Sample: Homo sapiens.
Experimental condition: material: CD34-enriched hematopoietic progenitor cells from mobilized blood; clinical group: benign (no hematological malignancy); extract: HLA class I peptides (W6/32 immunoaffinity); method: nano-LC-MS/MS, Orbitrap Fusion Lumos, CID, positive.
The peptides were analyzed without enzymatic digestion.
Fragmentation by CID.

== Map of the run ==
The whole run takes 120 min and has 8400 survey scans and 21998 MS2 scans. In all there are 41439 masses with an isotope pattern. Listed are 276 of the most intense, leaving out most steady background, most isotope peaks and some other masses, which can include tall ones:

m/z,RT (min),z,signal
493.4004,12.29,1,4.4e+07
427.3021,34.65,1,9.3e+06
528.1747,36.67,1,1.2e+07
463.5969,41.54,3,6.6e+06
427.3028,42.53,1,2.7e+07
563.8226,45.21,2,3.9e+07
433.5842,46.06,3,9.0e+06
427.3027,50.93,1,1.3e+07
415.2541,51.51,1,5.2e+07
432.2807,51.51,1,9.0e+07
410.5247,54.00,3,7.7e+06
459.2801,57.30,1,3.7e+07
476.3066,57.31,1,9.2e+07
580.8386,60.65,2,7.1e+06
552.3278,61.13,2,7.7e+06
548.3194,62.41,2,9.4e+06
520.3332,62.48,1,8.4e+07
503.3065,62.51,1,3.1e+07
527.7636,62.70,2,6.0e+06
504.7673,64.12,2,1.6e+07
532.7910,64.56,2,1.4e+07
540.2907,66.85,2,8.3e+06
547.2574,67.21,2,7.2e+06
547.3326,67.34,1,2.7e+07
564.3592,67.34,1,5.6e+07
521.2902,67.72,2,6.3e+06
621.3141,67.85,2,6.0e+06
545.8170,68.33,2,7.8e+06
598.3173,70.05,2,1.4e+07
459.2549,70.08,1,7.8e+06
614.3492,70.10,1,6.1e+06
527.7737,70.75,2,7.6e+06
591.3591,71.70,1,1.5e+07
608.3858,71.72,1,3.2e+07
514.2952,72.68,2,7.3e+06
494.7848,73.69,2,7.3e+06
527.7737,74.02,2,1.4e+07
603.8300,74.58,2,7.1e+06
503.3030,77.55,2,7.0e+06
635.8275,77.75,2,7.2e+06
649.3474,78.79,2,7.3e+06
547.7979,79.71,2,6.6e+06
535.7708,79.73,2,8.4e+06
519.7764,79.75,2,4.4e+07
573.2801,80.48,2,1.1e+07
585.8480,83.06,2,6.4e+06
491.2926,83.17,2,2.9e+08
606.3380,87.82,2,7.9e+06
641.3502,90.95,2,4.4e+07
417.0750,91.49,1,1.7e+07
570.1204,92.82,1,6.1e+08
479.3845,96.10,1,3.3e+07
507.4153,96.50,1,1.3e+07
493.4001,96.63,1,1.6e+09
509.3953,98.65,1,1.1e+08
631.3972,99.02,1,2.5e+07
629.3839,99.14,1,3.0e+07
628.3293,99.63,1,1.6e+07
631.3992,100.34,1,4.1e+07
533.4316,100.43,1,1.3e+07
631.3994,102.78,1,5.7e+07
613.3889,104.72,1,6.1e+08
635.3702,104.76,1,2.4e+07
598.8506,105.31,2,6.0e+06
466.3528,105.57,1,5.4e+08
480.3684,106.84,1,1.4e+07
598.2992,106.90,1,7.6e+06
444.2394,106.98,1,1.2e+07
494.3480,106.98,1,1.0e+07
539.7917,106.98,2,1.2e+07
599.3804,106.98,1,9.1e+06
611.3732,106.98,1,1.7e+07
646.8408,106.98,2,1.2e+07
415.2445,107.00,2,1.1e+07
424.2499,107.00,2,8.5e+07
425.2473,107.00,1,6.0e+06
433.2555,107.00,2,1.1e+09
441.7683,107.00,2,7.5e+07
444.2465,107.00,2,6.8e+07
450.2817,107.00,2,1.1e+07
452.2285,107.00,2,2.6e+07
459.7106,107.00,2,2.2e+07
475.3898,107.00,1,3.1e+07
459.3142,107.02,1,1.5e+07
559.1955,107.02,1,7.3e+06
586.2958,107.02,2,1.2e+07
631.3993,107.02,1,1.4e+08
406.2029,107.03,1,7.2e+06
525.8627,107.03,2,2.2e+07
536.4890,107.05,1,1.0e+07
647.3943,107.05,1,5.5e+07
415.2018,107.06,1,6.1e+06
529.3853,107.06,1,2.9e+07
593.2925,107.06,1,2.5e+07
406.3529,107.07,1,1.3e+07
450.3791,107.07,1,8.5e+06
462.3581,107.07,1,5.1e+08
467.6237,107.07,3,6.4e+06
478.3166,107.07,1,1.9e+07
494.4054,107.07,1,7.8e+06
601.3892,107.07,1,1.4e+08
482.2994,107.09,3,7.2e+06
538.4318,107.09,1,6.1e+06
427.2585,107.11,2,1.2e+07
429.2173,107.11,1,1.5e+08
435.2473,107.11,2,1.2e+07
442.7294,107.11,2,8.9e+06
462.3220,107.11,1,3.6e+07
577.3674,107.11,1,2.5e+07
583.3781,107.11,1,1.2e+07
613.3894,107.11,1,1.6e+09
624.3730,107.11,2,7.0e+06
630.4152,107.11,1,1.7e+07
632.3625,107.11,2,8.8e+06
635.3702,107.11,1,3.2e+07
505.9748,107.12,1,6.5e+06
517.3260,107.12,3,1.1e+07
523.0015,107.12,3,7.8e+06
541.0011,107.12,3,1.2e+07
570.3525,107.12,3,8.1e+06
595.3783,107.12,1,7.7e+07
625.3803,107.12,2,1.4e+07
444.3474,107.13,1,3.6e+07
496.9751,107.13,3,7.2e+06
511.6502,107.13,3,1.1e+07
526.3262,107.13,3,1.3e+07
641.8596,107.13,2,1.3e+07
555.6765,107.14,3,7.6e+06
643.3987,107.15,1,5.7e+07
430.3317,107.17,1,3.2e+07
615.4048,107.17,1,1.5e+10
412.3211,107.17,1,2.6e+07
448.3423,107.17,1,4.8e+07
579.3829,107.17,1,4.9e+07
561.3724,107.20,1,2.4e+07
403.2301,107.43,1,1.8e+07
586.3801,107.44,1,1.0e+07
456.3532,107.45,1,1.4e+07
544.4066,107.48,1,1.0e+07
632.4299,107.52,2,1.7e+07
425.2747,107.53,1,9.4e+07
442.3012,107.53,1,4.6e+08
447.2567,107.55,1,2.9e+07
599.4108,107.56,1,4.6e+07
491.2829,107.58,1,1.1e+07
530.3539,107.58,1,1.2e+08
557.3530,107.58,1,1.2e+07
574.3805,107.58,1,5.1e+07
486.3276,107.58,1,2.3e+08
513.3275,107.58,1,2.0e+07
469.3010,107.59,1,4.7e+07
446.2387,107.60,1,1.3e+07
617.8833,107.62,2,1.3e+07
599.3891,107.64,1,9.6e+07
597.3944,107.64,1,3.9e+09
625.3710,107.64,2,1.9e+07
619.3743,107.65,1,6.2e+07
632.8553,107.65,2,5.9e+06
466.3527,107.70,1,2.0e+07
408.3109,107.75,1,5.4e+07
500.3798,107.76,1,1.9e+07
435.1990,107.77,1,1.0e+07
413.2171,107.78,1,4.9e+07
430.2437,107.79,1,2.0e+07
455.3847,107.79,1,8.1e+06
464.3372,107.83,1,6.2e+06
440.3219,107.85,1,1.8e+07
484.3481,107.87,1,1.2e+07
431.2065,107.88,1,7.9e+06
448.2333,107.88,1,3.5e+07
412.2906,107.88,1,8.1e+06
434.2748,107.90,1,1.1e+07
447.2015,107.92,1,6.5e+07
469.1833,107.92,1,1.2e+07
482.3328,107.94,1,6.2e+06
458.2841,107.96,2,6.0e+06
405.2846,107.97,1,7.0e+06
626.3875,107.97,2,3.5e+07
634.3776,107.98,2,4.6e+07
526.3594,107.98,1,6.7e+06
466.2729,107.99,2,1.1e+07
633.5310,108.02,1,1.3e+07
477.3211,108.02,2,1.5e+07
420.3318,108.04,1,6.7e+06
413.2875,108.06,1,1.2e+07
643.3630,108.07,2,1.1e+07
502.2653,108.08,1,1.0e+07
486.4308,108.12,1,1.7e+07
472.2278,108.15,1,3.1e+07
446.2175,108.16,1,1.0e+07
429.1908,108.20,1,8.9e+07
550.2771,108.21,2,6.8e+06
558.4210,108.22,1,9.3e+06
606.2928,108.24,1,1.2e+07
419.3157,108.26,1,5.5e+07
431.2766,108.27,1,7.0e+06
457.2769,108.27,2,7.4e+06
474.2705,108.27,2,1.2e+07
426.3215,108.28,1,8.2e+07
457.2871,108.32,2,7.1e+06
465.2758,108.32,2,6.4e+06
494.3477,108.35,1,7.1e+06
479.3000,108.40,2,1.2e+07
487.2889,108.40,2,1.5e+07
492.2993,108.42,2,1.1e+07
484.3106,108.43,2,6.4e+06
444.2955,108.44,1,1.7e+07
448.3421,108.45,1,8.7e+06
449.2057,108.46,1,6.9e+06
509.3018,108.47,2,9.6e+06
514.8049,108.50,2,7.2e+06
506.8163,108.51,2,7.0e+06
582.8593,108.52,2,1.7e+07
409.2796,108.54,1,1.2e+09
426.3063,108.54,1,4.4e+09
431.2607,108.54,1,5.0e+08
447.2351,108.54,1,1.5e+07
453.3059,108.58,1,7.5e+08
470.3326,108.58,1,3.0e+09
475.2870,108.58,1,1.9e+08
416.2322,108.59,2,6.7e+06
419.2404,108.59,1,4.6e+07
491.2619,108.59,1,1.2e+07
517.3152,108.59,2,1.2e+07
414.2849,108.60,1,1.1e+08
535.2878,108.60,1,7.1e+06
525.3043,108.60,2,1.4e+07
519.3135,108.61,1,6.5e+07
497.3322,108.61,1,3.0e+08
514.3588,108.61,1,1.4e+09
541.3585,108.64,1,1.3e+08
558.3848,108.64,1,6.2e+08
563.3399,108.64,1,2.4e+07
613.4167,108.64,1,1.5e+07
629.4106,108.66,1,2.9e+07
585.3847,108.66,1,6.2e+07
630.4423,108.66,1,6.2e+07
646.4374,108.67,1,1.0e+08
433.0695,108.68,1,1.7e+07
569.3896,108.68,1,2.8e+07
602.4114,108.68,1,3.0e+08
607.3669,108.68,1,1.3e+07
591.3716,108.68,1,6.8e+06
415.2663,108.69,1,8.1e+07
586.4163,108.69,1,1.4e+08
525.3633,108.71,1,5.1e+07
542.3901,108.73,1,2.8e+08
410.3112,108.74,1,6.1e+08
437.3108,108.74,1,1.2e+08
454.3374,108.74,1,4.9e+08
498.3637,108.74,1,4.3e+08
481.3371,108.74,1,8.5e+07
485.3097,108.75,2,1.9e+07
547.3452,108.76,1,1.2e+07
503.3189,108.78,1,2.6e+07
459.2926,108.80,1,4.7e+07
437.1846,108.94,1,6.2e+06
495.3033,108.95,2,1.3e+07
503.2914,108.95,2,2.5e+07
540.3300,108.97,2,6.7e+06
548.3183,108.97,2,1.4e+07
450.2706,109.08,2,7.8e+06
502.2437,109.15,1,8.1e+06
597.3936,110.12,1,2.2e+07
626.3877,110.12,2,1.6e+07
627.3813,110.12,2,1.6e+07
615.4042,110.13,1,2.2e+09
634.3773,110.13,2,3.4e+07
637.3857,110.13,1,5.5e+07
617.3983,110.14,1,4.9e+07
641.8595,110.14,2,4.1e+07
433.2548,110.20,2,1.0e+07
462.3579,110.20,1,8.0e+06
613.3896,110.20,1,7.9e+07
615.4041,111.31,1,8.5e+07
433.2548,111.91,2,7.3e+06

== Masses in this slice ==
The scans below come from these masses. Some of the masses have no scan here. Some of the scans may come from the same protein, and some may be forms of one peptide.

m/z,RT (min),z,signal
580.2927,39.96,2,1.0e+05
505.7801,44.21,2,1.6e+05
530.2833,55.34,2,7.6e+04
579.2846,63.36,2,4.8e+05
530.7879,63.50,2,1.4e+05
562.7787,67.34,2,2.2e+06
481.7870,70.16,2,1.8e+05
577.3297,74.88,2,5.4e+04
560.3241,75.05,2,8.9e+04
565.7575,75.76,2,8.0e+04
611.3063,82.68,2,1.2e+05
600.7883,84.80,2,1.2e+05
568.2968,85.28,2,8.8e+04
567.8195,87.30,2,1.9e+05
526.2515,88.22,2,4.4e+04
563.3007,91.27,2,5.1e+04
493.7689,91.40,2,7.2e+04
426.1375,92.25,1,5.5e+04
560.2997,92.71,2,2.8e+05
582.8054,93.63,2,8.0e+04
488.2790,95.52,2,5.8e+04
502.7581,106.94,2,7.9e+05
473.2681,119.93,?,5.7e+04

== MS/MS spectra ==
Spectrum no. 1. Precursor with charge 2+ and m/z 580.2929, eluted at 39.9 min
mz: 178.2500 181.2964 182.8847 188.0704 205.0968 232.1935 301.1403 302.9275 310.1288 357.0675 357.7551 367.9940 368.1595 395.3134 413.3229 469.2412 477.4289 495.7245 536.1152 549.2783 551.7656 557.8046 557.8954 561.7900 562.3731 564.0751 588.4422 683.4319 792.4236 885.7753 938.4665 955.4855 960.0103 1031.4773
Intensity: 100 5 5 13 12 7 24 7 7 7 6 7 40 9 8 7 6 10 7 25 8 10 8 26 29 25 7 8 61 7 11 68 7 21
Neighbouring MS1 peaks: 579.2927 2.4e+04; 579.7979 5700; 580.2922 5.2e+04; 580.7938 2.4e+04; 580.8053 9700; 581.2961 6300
Assignment: KIKGSYDYW
Assignment confidence: highly likely
Lower-ranked matches: none in contention
Protein: C-type lectin domain family 9 member A (CLEC9A, Q6UXN8)
Matched peaks:
205.0968 y1
368.1595 y2
1031.4773 y8
792.4236 b7
955.4855 b8
938.4665 b8-NH3
469.2412 b8-H2O 2+

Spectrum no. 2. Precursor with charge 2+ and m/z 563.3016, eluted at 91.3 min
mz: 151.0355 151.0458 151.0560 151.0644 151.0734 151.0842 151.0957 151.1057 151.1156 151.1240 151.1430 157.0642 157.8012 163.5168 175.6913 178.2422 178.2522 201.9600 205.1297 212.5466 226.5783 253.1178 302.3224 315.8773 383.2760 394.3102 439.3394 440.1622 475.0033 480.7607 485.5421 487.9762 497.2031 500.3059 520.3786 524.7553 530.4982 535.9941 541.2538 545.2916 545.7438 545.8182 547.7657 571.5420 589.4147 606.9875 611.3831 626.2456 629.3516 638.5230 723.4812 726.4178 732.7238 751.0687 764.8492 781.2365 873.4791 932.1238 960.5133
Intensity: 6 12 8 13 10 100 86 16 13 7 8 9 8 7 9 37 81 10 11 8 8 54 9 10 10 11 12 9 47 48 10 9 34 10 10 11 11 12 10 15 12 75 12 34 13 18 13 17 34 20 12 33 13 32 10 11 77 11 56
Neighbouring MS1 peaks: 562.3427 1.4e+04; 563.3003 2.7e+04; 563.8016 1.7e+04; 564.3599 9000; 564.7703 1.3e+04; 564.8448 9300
Assignment: RLIDLDFSF
Assignment confidence: almost certain
Lower-ranked matches: none in contention
Protein: Cytoplasmic dynein 2 intermediate chain 1 (DYNC2I1, Q8WVS4)
Matched peaks:
253.1178 y2
383.2760 b3
611.3831 b5
726.4178 b6
873.4791 b7
960.5133 b8
480.7607 b8 2+
497.2031 y4-H2O

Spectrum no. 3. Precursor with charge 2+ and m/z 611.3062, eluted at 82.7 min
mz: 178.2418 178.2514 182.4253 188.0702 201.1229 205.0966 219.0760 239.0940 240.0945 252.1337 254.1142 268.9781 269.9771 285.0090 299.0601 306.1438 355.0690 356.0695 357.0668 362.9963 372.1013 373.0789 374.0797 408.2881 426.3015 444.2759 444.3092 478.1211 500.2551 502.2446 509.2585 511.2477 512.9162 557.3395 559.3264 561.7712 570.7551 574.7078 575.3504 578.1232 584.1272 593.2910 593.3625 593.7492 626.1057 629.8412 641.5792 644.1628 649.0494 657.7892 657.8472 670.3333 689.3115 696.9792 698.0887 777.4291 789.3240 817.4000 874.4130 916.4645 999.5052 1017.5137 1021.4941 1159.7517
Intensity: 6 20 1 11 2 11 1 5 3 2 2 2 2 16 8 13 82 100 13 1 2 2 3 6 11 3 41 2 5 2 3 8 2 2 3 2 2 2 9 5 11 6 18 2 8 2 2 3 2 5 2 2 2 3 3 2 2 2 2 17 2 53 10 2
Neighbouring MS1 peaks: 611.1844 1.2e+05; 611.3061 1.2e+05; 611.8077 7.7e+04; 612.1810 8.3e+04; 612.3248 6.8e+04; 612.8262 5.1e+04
Assignment: VTFGFHNLTW
Assignment confidence: almost certain
Lower-ranked matches: none in contention
Protein: Polyprenal reductase (SRD5A3, Q9H8P0)
Matched peaks:
205.0966 y1
306.1438 y2
670.3333 y5
817.4000 y6
874.4130 y7
1021.4941 y8
511.2477 y8 2+
561.7712 y9 2+
201.1229 b2
916.4645 b8
1017.5137 b9
509.2585 b9 2+
502.2446 y8-H2O 2+
999.5052 b9-H2O
500.2551 b9-H2O 2+

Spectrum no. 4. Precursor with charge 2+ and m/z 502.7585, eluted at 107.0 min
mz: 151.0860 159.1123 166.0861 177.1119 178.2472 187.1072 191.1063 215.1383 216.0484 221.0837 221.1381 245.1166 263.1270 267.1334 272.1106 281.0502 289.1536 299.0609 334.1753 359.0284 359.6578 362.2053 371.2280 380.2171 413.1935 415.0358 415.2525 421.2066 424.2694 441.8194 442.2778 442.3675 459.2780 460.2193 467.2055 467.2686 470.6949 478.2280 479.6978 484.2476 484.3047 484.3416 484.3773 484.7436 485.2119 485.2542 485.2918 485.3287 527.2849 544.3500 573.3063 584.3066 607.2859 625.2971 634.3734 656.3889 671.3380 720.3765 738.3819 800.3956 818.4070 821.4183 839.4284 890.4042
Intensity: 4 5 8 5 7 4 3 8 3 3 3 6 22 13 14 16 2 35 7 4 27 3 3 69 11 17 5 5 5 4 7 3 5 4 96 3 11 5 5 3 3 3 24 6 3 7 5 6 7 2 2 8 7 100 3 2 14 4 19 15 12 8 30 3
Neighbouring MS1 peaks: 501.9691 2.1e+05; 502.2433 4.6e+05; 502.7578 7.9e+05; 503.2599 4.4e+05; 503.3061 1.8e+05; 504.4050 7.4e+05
Assignment: SVFSGFLTF
Assignment confidence: almost certain
Lower-ranked matches: none in contention
Protein: Probable phospholipid-transporting ATPase IM (ATP8B4, Q8TF62)
Matched peaks:
166.0861 y1
267.1334 y2
380.2171 y3
527.2849 y4
584.3066 y5
671.3380 y6
818.4070 y7
187.1072 b2
334.1753 b3
421.2066 b4
478.2280 b5
625.2971 b6
738.3819 b7
839.4284 b8
362.2053 y3-H2O
800.3956 y7-H2O
460.2193 b5-H2O
607.2859 b6-H2O
720.3765 b7-H2O
821.4183 b8-H2O
159.1123 a2
215.1383 int(LT)

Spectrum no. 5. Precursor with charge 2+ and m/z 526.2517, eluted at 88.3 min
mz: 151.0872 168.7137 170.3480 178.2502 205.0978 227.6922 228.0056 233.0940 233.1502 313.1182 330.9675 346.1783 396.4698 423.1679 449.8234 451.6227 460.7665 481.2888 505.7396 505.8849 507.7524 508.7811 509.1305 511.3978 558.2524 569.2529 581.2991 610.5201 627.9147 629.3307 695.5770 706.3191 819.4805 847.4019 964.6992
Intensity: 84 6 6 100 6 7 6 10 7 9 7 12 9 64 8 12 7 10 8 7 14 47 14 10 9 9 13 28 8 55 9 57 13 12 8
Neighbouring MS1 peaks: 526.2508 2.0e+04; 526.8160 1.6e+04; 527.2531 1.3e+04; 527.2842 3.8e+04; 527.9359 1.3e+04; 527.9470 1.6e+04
Assignment: TMLPSVAM[Oxidation]W
Assignment confidence: almost certain
Lower-ranked matches: none in contention
Protein: S-geranylgeranyl-glutathione receptor P2RY8 (P2RY8, Q86VZ1)
Matched peaks:
205.0978 y1
423.1679 y3
706.3191 y6
233.0940 b2
346.1783 b3
629.3307 b6
847.4019 b8

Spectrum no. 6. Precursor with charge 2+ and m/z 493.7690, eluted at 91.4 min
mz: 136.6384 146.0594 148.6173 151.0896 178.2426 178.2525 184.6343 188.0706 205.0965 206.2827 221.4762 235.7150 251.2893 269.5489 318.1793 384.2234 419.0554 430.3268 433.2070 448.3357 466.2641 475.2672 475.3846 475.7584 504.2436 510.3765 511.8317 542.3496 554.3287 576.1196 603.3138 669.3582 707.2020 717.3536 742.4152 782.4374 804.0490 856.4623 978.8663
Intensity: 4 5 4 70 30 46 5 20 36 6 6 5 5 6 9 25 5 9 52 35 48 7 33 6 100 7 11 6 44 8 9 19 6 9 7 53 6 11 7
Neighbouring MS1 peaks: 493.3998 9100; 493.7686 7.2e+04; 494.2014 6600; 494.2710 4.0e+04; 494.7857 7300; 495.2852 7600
Assignment: AVVNVADLW
Assignment confidence: almost certain
Lower-ranked matches: none in contention
Protein: Poly [ADP-ribose] polymerase tankyrase-2 (TNKS2, Q9H2K2)
Matched peaks:
205.0965 y1
318.1793 y2
433.2070 y3
504.2436 y4
603.3138 y5
717.3536 y6
384.2234 b4
554.3287 b6
669.3582 b7
782.4374 b8
466.2641 b5-NH3

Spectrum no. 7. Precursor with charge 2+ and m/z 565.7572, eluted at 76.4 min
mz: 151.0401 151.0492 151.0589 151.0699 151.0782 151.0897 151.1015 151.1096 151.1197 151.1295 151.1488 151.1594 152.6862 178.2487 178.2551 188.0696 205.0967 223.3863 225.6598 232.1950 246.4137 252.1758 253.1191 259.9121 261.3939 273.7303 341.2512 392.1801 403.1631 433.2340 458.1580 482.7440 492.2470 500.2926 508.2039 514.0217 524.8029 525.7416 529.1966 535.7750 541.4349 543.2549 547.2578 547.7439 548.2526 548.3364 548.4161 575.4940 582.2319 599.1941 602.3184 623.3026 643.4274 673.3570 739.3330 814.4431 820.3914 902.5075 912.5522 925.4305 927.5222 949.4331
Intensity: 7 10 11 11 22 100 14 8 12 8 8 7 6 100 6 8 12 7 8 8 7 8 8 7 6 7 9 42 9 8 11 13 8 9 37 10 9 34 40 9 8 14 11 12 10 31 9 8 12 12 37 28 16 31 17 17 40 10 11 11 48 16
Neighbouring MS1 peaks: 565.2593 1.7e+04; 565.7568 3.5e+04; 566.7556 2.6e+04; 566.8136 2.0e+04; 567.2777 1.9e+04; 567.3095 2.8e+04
Assignment: YIDPIAM[Oxidation]EY
Assignment confidence: almost certain
Lower-ranked matches: none in contention
Protein: Linker for activation of T-cells family member 2 (LAT2, Q9GZY6)
Matched peaks:
458.1580 y3
529.1966 y4
739.3330 y6
392.1801 b3
602.3184 b5
673.3570 b6
820.3914 b7
949.4331 b8

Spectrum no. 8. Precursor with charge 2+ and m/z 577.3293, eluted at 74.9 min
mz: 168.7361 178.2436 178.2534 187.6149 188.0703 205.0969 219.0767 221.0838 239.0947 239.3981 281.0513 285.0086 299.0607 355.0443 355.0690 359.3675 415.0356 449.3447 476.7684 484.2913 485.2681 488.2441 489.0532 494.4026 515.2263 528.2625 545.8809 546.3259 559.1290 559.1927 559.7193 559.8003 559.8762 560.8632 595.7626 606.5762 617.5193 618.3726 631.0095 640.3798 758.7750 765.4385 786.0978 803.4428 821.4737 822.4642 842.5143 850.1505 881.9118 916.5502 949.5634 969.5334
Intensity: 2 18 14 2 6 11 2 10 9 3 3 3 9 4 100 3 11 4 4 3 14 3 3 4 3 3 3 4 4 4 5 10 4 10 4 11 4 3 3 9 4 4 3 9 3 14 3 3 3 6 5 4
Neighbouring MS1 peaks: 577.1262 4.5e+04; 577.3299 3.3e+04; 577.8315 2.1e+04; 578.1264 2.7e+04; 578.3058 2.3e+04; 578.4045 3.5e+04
Assignment: ALFSFRVKW
Assignment confidence: almost certain
Lower-ranked matches: none in contention
Protein: Golgi apparatus membrane protein TVP23 homolog B (TVP23B, Q9NYZ1)
Matched peaks:
205.0969 y1
822.4642 y6
969.5334 y7
485.2681 y7 2+
821.4737 b7
949.5634 b8

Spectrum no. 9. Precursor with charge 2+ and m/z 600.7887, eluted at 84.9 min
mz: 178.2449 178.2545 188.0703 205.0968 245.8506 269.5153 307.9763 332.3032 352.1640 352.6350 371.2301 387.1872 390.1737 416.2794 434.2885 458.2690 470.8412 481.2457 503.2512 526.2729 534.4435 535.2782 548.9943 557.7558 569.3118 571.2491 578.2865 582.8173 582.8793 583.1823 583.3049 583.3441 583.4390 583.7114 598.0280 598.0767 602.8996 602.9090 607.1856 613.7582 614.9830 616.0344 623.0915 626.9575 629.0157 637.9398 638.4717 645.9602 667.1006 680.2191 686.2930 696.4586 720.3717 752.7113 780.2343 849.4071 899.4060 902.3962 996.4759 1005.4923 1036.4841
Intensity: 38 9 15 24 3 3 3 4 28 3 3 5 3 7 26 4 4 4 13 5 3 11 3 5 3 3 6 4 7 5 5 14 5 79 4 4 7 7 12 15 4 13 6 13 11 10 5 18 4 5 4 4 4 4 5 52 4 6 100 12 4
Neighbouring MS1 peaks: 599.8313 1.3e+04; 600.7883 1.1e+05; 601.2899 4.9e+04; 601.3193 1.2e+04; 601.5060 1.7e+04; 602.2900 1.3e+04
Assignment: TSIRDFEFW
Assignment confidence: almost certain
Lower-ranked matches: none in contention
Protein: Spectrin alpha chain, erythrocytic 1 (SPTA1, P02549)
Matched peaks:
205.0968 y1
352.1640 y2
899.4060 y6
458.2690 b4
720.3717 b6
849.4071 b7
996.4759 b8

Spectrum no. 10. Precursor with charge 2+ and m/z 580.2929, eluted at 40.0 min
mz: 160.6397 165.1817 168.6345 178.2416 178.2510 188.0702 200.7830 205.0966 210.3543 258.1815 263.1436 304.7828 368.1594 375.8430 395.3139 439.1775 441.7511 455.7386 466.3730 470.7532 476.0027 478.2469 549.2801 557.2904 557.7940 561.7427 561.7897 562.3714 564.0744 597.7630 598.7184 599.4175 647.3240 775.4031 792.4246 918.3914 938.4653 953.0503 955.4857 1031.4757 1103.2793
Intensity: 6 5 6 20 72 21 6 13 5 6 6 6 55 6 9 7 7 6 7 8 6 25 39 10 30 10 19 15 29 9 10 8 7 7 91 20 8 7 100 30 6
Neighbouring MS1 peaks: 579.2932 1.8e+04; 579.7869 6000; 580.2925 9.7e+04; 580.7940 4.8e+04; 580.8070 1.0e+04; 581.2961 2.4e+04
Same precursor as scan 1 and at about the same time. The peaks in common include scan 1's b7, b8, y1, y2 and y8.
Assignment: KIKGSYDYW
Assignment confidence: almost certain
Lower-ranked matches: none in contention
Protein: C-type lectin domain family 9 member A (CLEC9A, Q6UXN8)
Matched peaks:
205.0966 y1
368.1594 y2
918.3914 y7
1031.4757 y8
792.4246 b7
955.4857 b8
478.2469 b8 2+
775.4031 b7-NH3
938.4653 b8-NH3

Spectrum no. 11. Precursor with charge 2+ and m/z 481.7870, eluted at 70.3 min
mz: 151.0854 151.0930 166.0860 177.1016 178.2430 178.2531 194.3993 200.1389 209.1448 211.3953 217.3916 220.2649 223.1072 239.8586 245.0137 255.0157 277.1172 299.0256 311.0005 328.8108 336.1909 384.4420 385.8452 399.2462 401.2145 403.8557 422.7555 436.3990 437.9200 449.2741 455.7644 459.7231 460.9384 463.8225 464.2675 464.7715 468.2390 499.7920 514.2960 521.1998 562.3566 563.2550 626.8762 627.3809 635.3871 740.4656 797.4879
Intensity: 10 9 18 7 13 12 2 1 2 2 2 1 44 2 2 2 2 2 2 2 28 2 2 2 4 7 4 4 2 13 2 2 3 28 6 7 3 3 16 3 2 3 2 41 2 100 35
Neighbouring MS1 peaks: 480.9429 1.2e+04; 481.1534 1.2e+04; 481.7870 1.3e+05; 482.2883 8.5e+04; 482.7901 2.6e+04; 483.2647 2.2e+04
Assignment: KASNLLLGF
Assignment confidence: almost certain
Lower-ranked matches: none in contention
Protein: Sortilin-related receptor (SORL1, Q92673)
Matched peaks:
166.0860 y1
223.1072 y2
336.1909 y3
449.2741 y4
562.3566 y5
200.1389 b2
401.2145 b4
514.2960 b5
627.3809 b6
740.4656 b7
797.4879 b8
399.2462 b8 2+

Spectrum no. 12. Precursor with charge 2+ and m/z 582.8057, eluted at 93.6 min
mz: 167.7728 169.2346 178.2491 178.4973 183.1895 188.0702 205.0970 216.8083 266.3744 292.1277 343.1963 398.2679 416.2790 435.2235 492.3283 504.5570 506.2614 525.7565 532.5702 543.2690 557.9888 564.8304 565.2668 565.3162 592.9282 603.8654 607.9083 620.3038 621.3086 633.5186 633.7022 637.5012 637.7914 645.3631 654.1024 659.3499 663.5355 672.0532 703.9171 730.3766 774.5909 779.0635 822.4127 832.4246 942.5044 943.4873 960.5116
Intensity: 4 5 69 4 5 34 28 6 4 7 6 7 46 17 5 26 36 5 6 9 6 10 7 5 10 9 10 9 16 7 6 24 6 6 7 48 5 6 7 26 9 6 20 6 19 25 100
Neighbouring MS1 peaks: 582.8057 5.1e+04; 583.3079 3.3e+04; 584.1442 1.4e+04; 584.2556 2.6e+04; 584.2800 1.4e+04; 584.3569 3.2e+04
Assignment: GTALYNNLLW
Assignment confidence: highly likely
Lower-ranked matches: none in contention
Protein: SRR1-like protein (SRRD, Q9UH36)
Matched peaks:
205.0970 y1
659.3499 y5
822.4127 y6
343.1963 b4
506.2614 b5
620.3038 b6
960.5116 b9
942.5044 b9-H2O
943.4873 b9-NH3

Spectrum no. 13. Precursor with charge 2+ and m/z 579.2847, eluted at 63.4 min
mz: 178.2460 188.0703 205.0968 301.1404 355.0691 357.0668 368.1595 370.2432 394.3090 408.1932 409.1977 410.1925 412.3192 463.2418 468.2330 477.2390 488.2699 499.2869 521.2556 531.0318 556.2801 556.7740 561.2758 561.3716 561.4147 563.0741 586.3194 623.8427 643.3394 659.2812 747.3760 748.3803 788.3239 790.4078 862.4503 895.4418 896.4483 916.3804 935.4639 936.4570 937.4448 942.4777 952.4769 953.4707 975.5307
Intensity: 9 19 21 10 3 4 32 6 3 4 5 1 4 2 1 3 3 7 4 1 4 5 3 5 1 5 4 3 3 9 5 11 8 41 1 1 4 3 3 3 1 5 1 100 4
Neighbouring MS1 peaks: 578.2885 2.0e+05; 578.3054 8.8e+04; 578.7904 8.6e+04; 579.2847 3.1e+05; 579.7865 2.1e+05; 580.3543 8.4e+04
Assignment: KLQESGFYW
Assignment confidence: almost certain
Lower-ranked matches: none in contention
Protein: Suppressor of cytokine signaling 3 (SOCS3, O14543)
Matched peaks:
205.0968 y1
368.1595 y2
659.2812 y5
788.3239 y6
916.3804 y7
370.2432 b3
499.2869 b4
586.3194 b5
643.3394 b6
790.4078 b7
953.4707 b8
477.2390 b8 2+
935.4639 b8-H2O
468.2330 b8-H2O 2+

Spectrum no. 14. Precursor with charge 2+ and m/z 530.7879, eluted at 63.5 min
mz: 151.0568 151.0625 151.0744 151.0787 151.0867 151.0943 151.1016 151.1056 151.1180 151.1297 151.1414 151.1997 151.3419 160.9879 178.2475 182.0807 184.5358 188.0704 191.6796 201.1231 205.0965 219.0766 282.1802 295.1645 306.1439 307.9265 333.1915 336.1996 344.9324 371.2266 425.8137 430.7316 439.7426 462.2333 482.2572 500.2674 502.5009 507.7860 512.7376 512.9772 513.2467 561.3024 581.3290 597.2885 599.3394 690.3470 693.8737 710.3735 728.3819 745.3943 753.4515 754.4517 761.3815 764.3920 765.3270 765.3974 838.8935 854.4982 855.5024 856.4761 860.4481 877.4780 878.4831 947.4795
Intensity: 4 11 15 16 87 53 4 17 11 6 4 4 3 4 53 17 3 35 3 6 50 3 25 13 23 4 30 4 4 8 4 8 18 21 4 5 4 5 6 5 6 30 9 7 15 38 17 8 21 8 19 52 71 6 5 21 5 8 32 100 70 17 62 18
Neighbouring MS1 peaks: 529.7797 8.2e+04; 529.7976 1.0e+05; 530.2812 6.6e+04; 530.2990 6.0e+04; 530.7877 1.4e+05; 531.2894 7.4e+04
Assignment: ISVAEVEKW
Assignment confidence: almost certain
Lower-ranked matches: none in contention
Protein: Methionine synthase (MTR, Q99707)
Matched peaks:
205.0965 y1
333.1915 y2
462.2333 y3
561.3024 y4
690.3470 y5
761.3815 y6
860.4481 y7
430.7316 y7 2+
947.4795 y8
201.1231 b2
371.2266 b4
500.2674 b5
599.3394 b6
728.3819 b7
856.4761 b8
282.1802 b3-H2O
482.2572 b5-H2O
581.3290 b6-H2O
710.3735 b7-H2O

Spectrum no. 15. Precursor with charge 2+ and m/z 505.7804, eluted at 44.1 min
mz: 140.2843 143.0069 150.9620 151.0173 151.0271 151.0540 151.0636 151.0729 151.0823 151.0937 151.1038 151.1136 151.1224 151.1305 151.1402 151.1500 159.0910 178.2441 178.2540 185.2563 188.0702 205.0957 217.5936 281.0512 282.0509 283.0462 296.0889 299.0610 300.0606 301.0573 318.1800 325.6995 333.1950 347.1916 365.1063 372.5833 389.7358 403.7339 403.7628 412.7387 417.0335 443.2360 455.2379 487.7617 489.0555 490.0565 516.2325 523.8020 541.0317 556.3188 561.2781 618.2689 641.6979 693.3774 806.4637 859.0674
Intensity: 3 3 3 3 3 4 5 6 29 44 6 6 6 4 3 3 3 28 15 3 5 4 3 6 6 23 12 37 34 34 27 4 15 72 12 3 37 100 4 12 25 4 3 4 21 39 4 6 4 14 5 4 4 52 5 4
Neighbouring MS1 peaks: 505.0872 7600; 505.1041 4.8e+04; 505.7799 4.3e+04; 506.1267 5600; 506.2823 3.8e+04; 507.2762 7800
Assignment: SARAGIHLW
Assignment confidence: almost certain
Lower-ranked matches: none in contention
Protein: Melanoma-associated antigen F1 (MAGEF1, Q9HAY2)
Matched peaks:
205.0957 y1
318.1800 y2
455.2379 y3
443.2360 b5
556.3188 b6
693.3774 b7
347.1916 b7 2+
806.4637 b8
403.7339 b8 2+
159.0910 Imm-W

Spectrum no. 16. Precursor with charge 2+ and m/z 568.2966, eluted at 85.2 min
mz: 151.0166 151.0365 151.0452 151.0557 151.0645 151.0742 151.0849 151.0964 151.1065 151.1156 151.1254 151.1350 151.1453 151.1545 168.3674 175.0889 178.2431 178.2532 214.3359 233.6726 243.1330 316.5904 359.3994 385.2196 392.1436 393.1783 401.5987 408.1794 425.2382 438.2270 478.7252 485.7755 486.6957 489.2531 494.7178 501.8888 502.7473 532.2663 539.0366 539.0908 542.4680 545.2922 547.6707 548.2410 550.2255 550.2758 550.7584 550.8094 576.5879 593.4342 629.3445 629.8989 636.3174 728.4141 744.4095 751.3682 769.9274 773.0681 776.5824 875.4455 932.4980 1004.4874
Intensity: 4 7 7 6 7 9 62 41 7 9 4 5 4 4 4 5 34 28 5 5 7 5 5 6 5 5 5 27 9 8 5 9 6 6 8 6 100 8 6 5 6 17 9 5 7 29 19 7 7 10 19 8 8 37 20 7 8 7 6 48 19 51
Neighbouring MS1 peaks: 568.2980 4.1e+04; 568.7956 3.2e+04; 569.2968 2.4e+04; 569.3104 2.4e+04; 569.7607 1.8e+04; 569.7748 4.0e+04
Assignment: DIRLMVM[Oxidation]EI
Assignment confidence: almost certain
Lower-ranked matches: none in contention
Protein: Proteasome activator complex subunit 1 (PSME1, Q06323)
Matched peaks:
408.1794 y3
751.3682 y6
385.2196 b3
629.3445 b5
728.4141 b6
875.4455 b7
438.2270 b7 2+
1004.4874 b8
502.7473 b8 2+
243.1330 y2-H2O

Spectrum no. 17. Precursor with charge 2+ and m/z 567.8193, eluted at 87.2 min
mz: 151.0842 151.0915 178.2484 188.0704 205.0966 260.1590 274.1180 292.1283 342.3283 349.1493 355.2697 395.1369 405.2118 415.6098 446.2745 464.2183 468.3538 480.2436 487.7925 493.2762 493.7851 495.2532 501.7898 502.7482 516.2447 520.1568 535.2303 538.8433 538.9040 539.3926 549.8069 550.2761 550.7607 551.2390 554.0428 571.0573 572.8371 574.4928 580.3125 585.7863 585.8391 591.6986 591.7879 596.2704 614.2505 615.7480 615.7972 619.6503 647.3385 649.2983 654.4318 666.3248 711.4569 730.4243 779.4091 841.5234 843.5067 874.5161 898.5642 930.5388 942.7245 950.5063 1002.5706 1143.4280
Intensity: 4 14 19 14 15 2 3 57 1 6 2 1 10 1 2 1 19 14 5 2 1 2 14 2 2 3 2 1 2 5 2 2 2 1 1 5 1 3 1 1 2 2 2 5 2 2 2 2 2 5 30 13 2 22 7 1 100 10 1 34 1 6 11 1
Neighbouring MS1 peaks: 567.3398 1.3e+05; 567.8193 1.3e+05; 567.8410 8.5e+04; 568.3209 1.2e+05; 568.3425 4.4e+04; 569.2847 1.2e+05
Assignment: ALFRELISW
Assignment confidence: almost certain
Lower-ranked matches: none in contention
Protein: Antigen peptide transporter 1 (TAP1, Q03518)
Matched peaks:
205.0966 y1
292.1283 y2
405.2118 y3
647.3385 y5
950.5063 y7
730.4243 b6
843.5067 b7
930.5388 b8
274.1180 y2-H2O
Looks chimeric with: KLLLWGYQL, charge 2, m/z 567.34; its peaks: y2 260.1590, b3 355.2697, b4 468.3538, y4 480.2436, b5 654.4318, y5 666.3248, b6 711.4569, y6 779.4091, b7 874.5161, b8 1002.5706

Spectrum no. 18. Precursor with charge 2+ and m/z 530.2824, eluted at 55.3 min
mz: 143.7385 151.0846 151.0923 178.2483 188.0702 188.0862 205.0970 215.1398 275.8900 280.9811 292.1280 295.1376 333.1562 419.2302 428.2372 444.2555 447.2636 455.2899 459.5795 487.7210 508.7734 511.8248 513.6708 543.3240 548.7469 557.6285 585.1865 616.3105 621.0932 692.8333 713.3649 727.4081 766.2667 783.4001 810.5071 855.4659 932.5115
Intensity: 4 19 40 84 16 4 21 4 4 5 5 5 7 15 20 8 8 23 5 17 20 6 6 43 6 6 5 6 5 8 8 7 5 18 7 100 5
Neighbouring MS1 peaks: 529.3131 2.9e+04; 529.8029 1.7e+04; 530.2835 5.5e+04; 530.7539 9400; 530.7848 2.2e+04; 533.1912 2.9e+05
Assignment: SSLRVPSQW
Assignment confidence: almost certain
Lower-ranked matches: none in contention
Protein: Cathepsin S (CTSS, P25774)
Matched peaks:
205.0970 y1
333.1562 y2
616.3105 y5
444.2555 b4
543.3240 b5
727.4081 b7
855.4659 b8
428.2372 b8 2+
419.2302 b8-H2O 2+

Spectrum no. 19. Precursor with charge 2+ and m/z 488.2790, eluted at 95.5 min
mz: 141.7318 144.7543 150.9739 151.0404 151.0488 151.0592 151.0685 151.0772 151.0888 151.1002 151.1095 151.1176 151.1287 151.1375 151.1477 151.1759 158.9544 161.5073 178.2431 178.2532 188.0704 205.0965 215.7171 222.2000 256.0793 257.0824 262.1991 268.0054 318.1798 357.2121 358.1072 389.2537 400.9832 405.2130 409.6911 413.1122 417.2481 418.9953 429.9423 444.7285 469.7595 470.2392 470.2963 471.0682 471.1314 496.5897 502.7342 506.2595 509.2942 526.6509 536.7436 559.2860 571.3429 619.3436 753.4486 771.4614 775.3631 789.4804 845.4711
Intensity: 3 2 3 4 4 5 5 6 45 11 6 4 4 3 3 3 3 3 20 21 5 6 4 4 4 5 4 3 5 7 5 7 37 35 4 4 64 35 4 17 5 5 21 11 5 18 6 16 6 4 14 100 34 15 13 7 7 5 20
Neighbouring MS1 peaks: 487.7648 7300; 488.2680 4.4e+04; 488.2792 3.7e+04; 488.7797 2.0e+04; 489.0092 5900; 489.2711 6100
Assignment: TAAILTSLW
Assignment confidence: almost certain
Lower-ranked matches: none in contention
Protein: Ciliogenesis and planar polarity effector 1 (CPLANE1, Q9H799)
Matched peaks:
205.0965 y1
318.1798 y2
405.2130 y3
506.2595 y4
619.3436 y5
357.2121 b4
470.2963 b5
571.3429 b6
771.4614 b8
753.4486 b8-H2O

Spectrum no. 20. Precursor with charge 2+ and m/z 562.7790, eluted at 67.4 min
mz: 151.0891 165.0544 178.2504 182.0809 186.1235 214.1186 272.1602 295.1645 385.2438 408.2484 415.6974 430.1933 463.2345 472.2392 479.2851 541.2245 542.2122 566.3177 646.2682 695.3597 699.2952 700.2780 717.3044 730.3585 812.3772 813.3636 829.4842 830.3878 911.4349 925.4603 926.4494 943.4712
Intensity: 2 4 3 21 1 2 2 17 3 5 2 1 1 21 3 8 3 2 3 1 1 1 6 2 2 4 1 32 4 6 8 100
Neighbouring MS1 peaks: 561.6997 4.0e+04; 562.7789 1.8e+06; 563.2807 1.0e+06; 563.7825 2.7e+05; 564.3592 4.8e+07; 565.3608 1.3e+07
Assignment: NVDTESALLY
Assignment confidence: almost certain
Lower-ranked matches: none in contention
Protein: Integrin alpha-4 (ITGA4, P13612)
Matched peaks:
182.0809 y1
295.1645 y2
408.2484 y3
479.2851 y4
566.3177 y5
695.3597 y6
911.4349 y8
214.1186 b2
430.1933 b4
646.2682 b6
717.3044 b7
830.3878 b8
943.4712 b9
541.2245 b5-H2O
542.2122 b5-NH3
699.2952 b7-H2O
700.2780 b7-NH3
812.3772 b8-H2O
813.3636 b8-NH3
925.4603 b9-H2O
926.4494 b9-NH3
186.1235 a2
272.1602 int(SAL)
385.2438 int(SALL)

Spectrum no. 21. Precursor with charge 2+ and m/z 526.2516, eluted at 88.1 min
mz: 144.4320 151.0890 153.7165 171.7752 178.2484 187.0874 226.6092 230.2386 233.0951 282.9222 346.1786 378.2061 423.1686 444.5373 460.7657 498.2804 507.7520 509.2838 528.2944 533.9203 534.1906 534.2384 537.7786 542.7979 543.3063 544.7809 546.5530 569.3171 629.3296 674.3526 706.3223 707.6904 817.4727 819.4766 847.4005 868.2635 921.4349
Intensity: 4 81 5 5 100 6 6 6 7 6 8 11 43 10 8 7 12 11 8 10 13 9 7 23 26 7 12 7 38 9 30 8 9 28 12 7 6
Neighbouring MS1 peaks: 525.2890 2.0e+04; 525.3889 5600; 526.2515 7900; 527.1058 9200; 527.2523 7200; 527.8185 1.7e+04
The same precursor as scan 5 and at about the same time. Recurring here: that scan's b2, b3, b6, b8, y3 and y6.
Assignment: TMLPSVAM[Oxidation]W
Assignment confidence: almost certain
Lower-ranked matches: none in contention
Protein: S-geranylgeranyl-glutathione receptor P2RY8 (P2RY8, Q86VZ1)
Matched peaks:
423.1686 y3
706.3223 y6
233.0951 b2
346.1786 b3
629.3296 b6
847.4005 b8
187.0874 y1-H2O

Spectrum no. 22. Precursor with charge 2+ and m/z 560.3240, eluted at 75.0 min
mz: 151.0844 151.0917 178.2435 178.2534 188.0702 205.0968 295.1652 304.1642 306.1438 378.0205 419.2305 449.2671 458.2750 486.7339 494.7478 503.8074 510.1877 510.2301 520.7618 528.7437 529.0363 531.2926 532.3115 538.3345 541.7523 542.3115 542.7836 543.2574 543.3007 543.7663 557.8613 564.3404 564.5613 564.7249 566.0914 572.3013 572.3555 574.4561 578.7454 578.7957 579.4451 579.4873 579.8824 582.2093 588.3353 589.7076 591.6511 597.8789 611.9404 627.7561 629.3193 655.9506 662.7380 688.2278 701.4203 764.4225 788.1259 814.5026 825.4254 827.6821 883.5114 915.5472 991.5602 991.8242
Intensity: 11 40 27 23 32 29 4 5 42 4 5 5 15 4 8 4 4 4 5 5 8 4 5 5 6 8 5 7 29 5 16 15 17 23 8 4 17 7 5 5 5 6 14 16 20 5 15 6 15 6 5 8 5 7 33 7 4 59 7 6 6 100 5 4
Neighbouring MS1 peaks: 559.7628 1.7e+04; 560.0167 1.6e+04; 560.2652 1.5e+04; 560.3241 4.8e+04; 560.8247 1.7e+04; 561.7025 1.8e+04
Assignment: KSSATLLLTW
Assignment confidence: almost certain
Lower-ranked matches: none in contention
Protein: Chromodomain-helicase-DNA-binding protein 3 (CHD3, Q12873)
Matched peaks:
205.0968 y1
306.1438 y2
419.2305 y3
532.3115 y4
991.5602 y9
588.3353 b6
701.4203 b7
814.5026 b8
915.5472 b9
458.2750 b9 2+
449.2671 b9-H2O 2+

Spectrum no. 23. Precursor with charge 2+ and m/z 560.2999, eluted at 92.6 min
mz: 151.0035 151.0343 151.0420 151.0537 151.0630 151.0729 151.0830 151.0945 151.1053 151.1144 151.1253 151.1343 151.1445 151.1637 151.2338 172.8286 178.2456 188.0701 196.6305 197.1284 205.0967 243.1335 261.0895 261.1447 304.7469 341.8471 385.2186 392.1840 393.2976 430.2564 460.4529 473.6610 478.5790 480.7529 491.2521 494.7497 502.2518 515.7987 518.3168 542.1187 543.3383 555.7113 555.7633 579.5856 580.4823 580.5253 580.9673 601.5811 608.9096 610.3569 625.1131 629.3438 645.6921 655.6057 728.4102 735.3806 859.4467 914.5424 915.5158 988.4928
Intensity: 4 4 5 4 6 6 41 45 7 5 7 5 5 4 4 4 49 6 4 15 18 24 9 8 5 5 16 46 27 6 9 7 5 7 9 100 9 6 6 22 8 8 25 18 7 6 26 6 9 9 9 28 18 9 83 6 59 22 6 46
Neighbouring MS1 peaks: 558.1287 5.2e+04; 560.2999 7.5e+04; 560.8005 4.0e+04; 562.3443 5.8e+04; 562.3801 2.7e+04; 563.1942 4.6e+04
Compared with scan 16, this peptide measures about 15.99 Da lighter. Shared peaks include scan 16's b3, b5 and b6. Moved by the same mass, divided by the ion's charge: scan 16's b7 to 859.4467, b8 to 988.4928, b8 2+ to 494.7497, y3 to 392.1840, y6 to 735.3806.
Assignment: DIRLMVMEI
Assignment confidence: almost certain
Lower-ranked matches: none in contention
Protein: Proteasome activator complex subunit 1 (PSME1, Q06323)
Matched peaks:
261.1447 y2
392.1840 y3
491.2521 y4
735.3806 y6
385.2186 b3
629.3438 b5
728.4102 b6
859.4467 b7
988.4928 b8
494.7497 b8 2+
243.1335 y2-H2O
261.0895 int(ME)

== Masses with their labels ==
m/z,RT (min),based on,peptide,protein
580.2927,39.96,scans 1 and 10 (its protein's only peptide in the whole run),KIKGSYDYW,CLEC9A (rests on one peptide)
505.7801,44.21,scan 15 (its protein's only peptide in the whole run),SARAGIHLW,MAGEF1 (rests on one peptide)
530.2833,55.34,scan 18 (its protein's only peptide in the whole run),SSLRVPSQW,CTSS (rests on one peptide)
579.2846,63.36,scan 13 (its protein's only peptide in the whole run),KLQESGFYW,SOCS3 (rests on one peptide)
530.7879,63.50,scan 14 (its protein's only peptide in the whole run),ISVAEVEKW,MTR (rests on one peptide)
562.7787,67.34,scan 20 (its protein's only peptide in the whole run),NVDTESALLY,ITGA4 (rests on one peptide)
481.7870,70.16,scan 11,KASNLLLGF,SORL1
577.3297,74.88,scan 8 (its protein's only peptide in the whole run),ALFSFRVKW,TVP23B (rests on one peptide)
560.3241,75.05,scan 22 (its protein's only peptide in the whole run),KSSATLLLTW,CHD3 (rests on one peptide)
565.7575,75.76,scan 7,YIDPIAM[Oxidation]EY,LAT2
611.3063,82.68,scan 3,VTFGFHNLTW,SRD5A3
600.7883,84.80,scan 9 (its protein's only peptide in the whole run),TSIRDFEFW,SPTA1 (rests on one peptide)
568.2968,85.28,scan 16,DIRLMVM[Oxidation]EI,PSME1
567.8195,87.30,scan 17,ALFRELISW,TAP1
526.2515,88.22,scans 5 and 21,TMLPSVAM[Oxidation]W,P2RY8
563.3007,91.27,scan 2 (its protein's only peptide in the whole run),RLIDLDFSF,DYNC2I1 (rests on one peptide)
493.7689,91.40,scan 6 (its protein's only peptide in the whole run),AVVNVADLW,TNKS2 (rests on one peptide)
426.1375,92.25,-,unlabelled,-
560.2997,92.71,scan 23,DIRLMVMEI,PSME1
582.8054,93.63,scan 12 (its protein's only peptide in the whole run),GTALYNNLLW,SRRD (rests on one peptide)
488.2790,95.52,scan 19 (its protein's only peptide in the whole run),TAAILTSLW,CPLANE1 (rests on one peptide)
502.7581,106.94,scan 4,SVFSGFLTF,ATP8B4
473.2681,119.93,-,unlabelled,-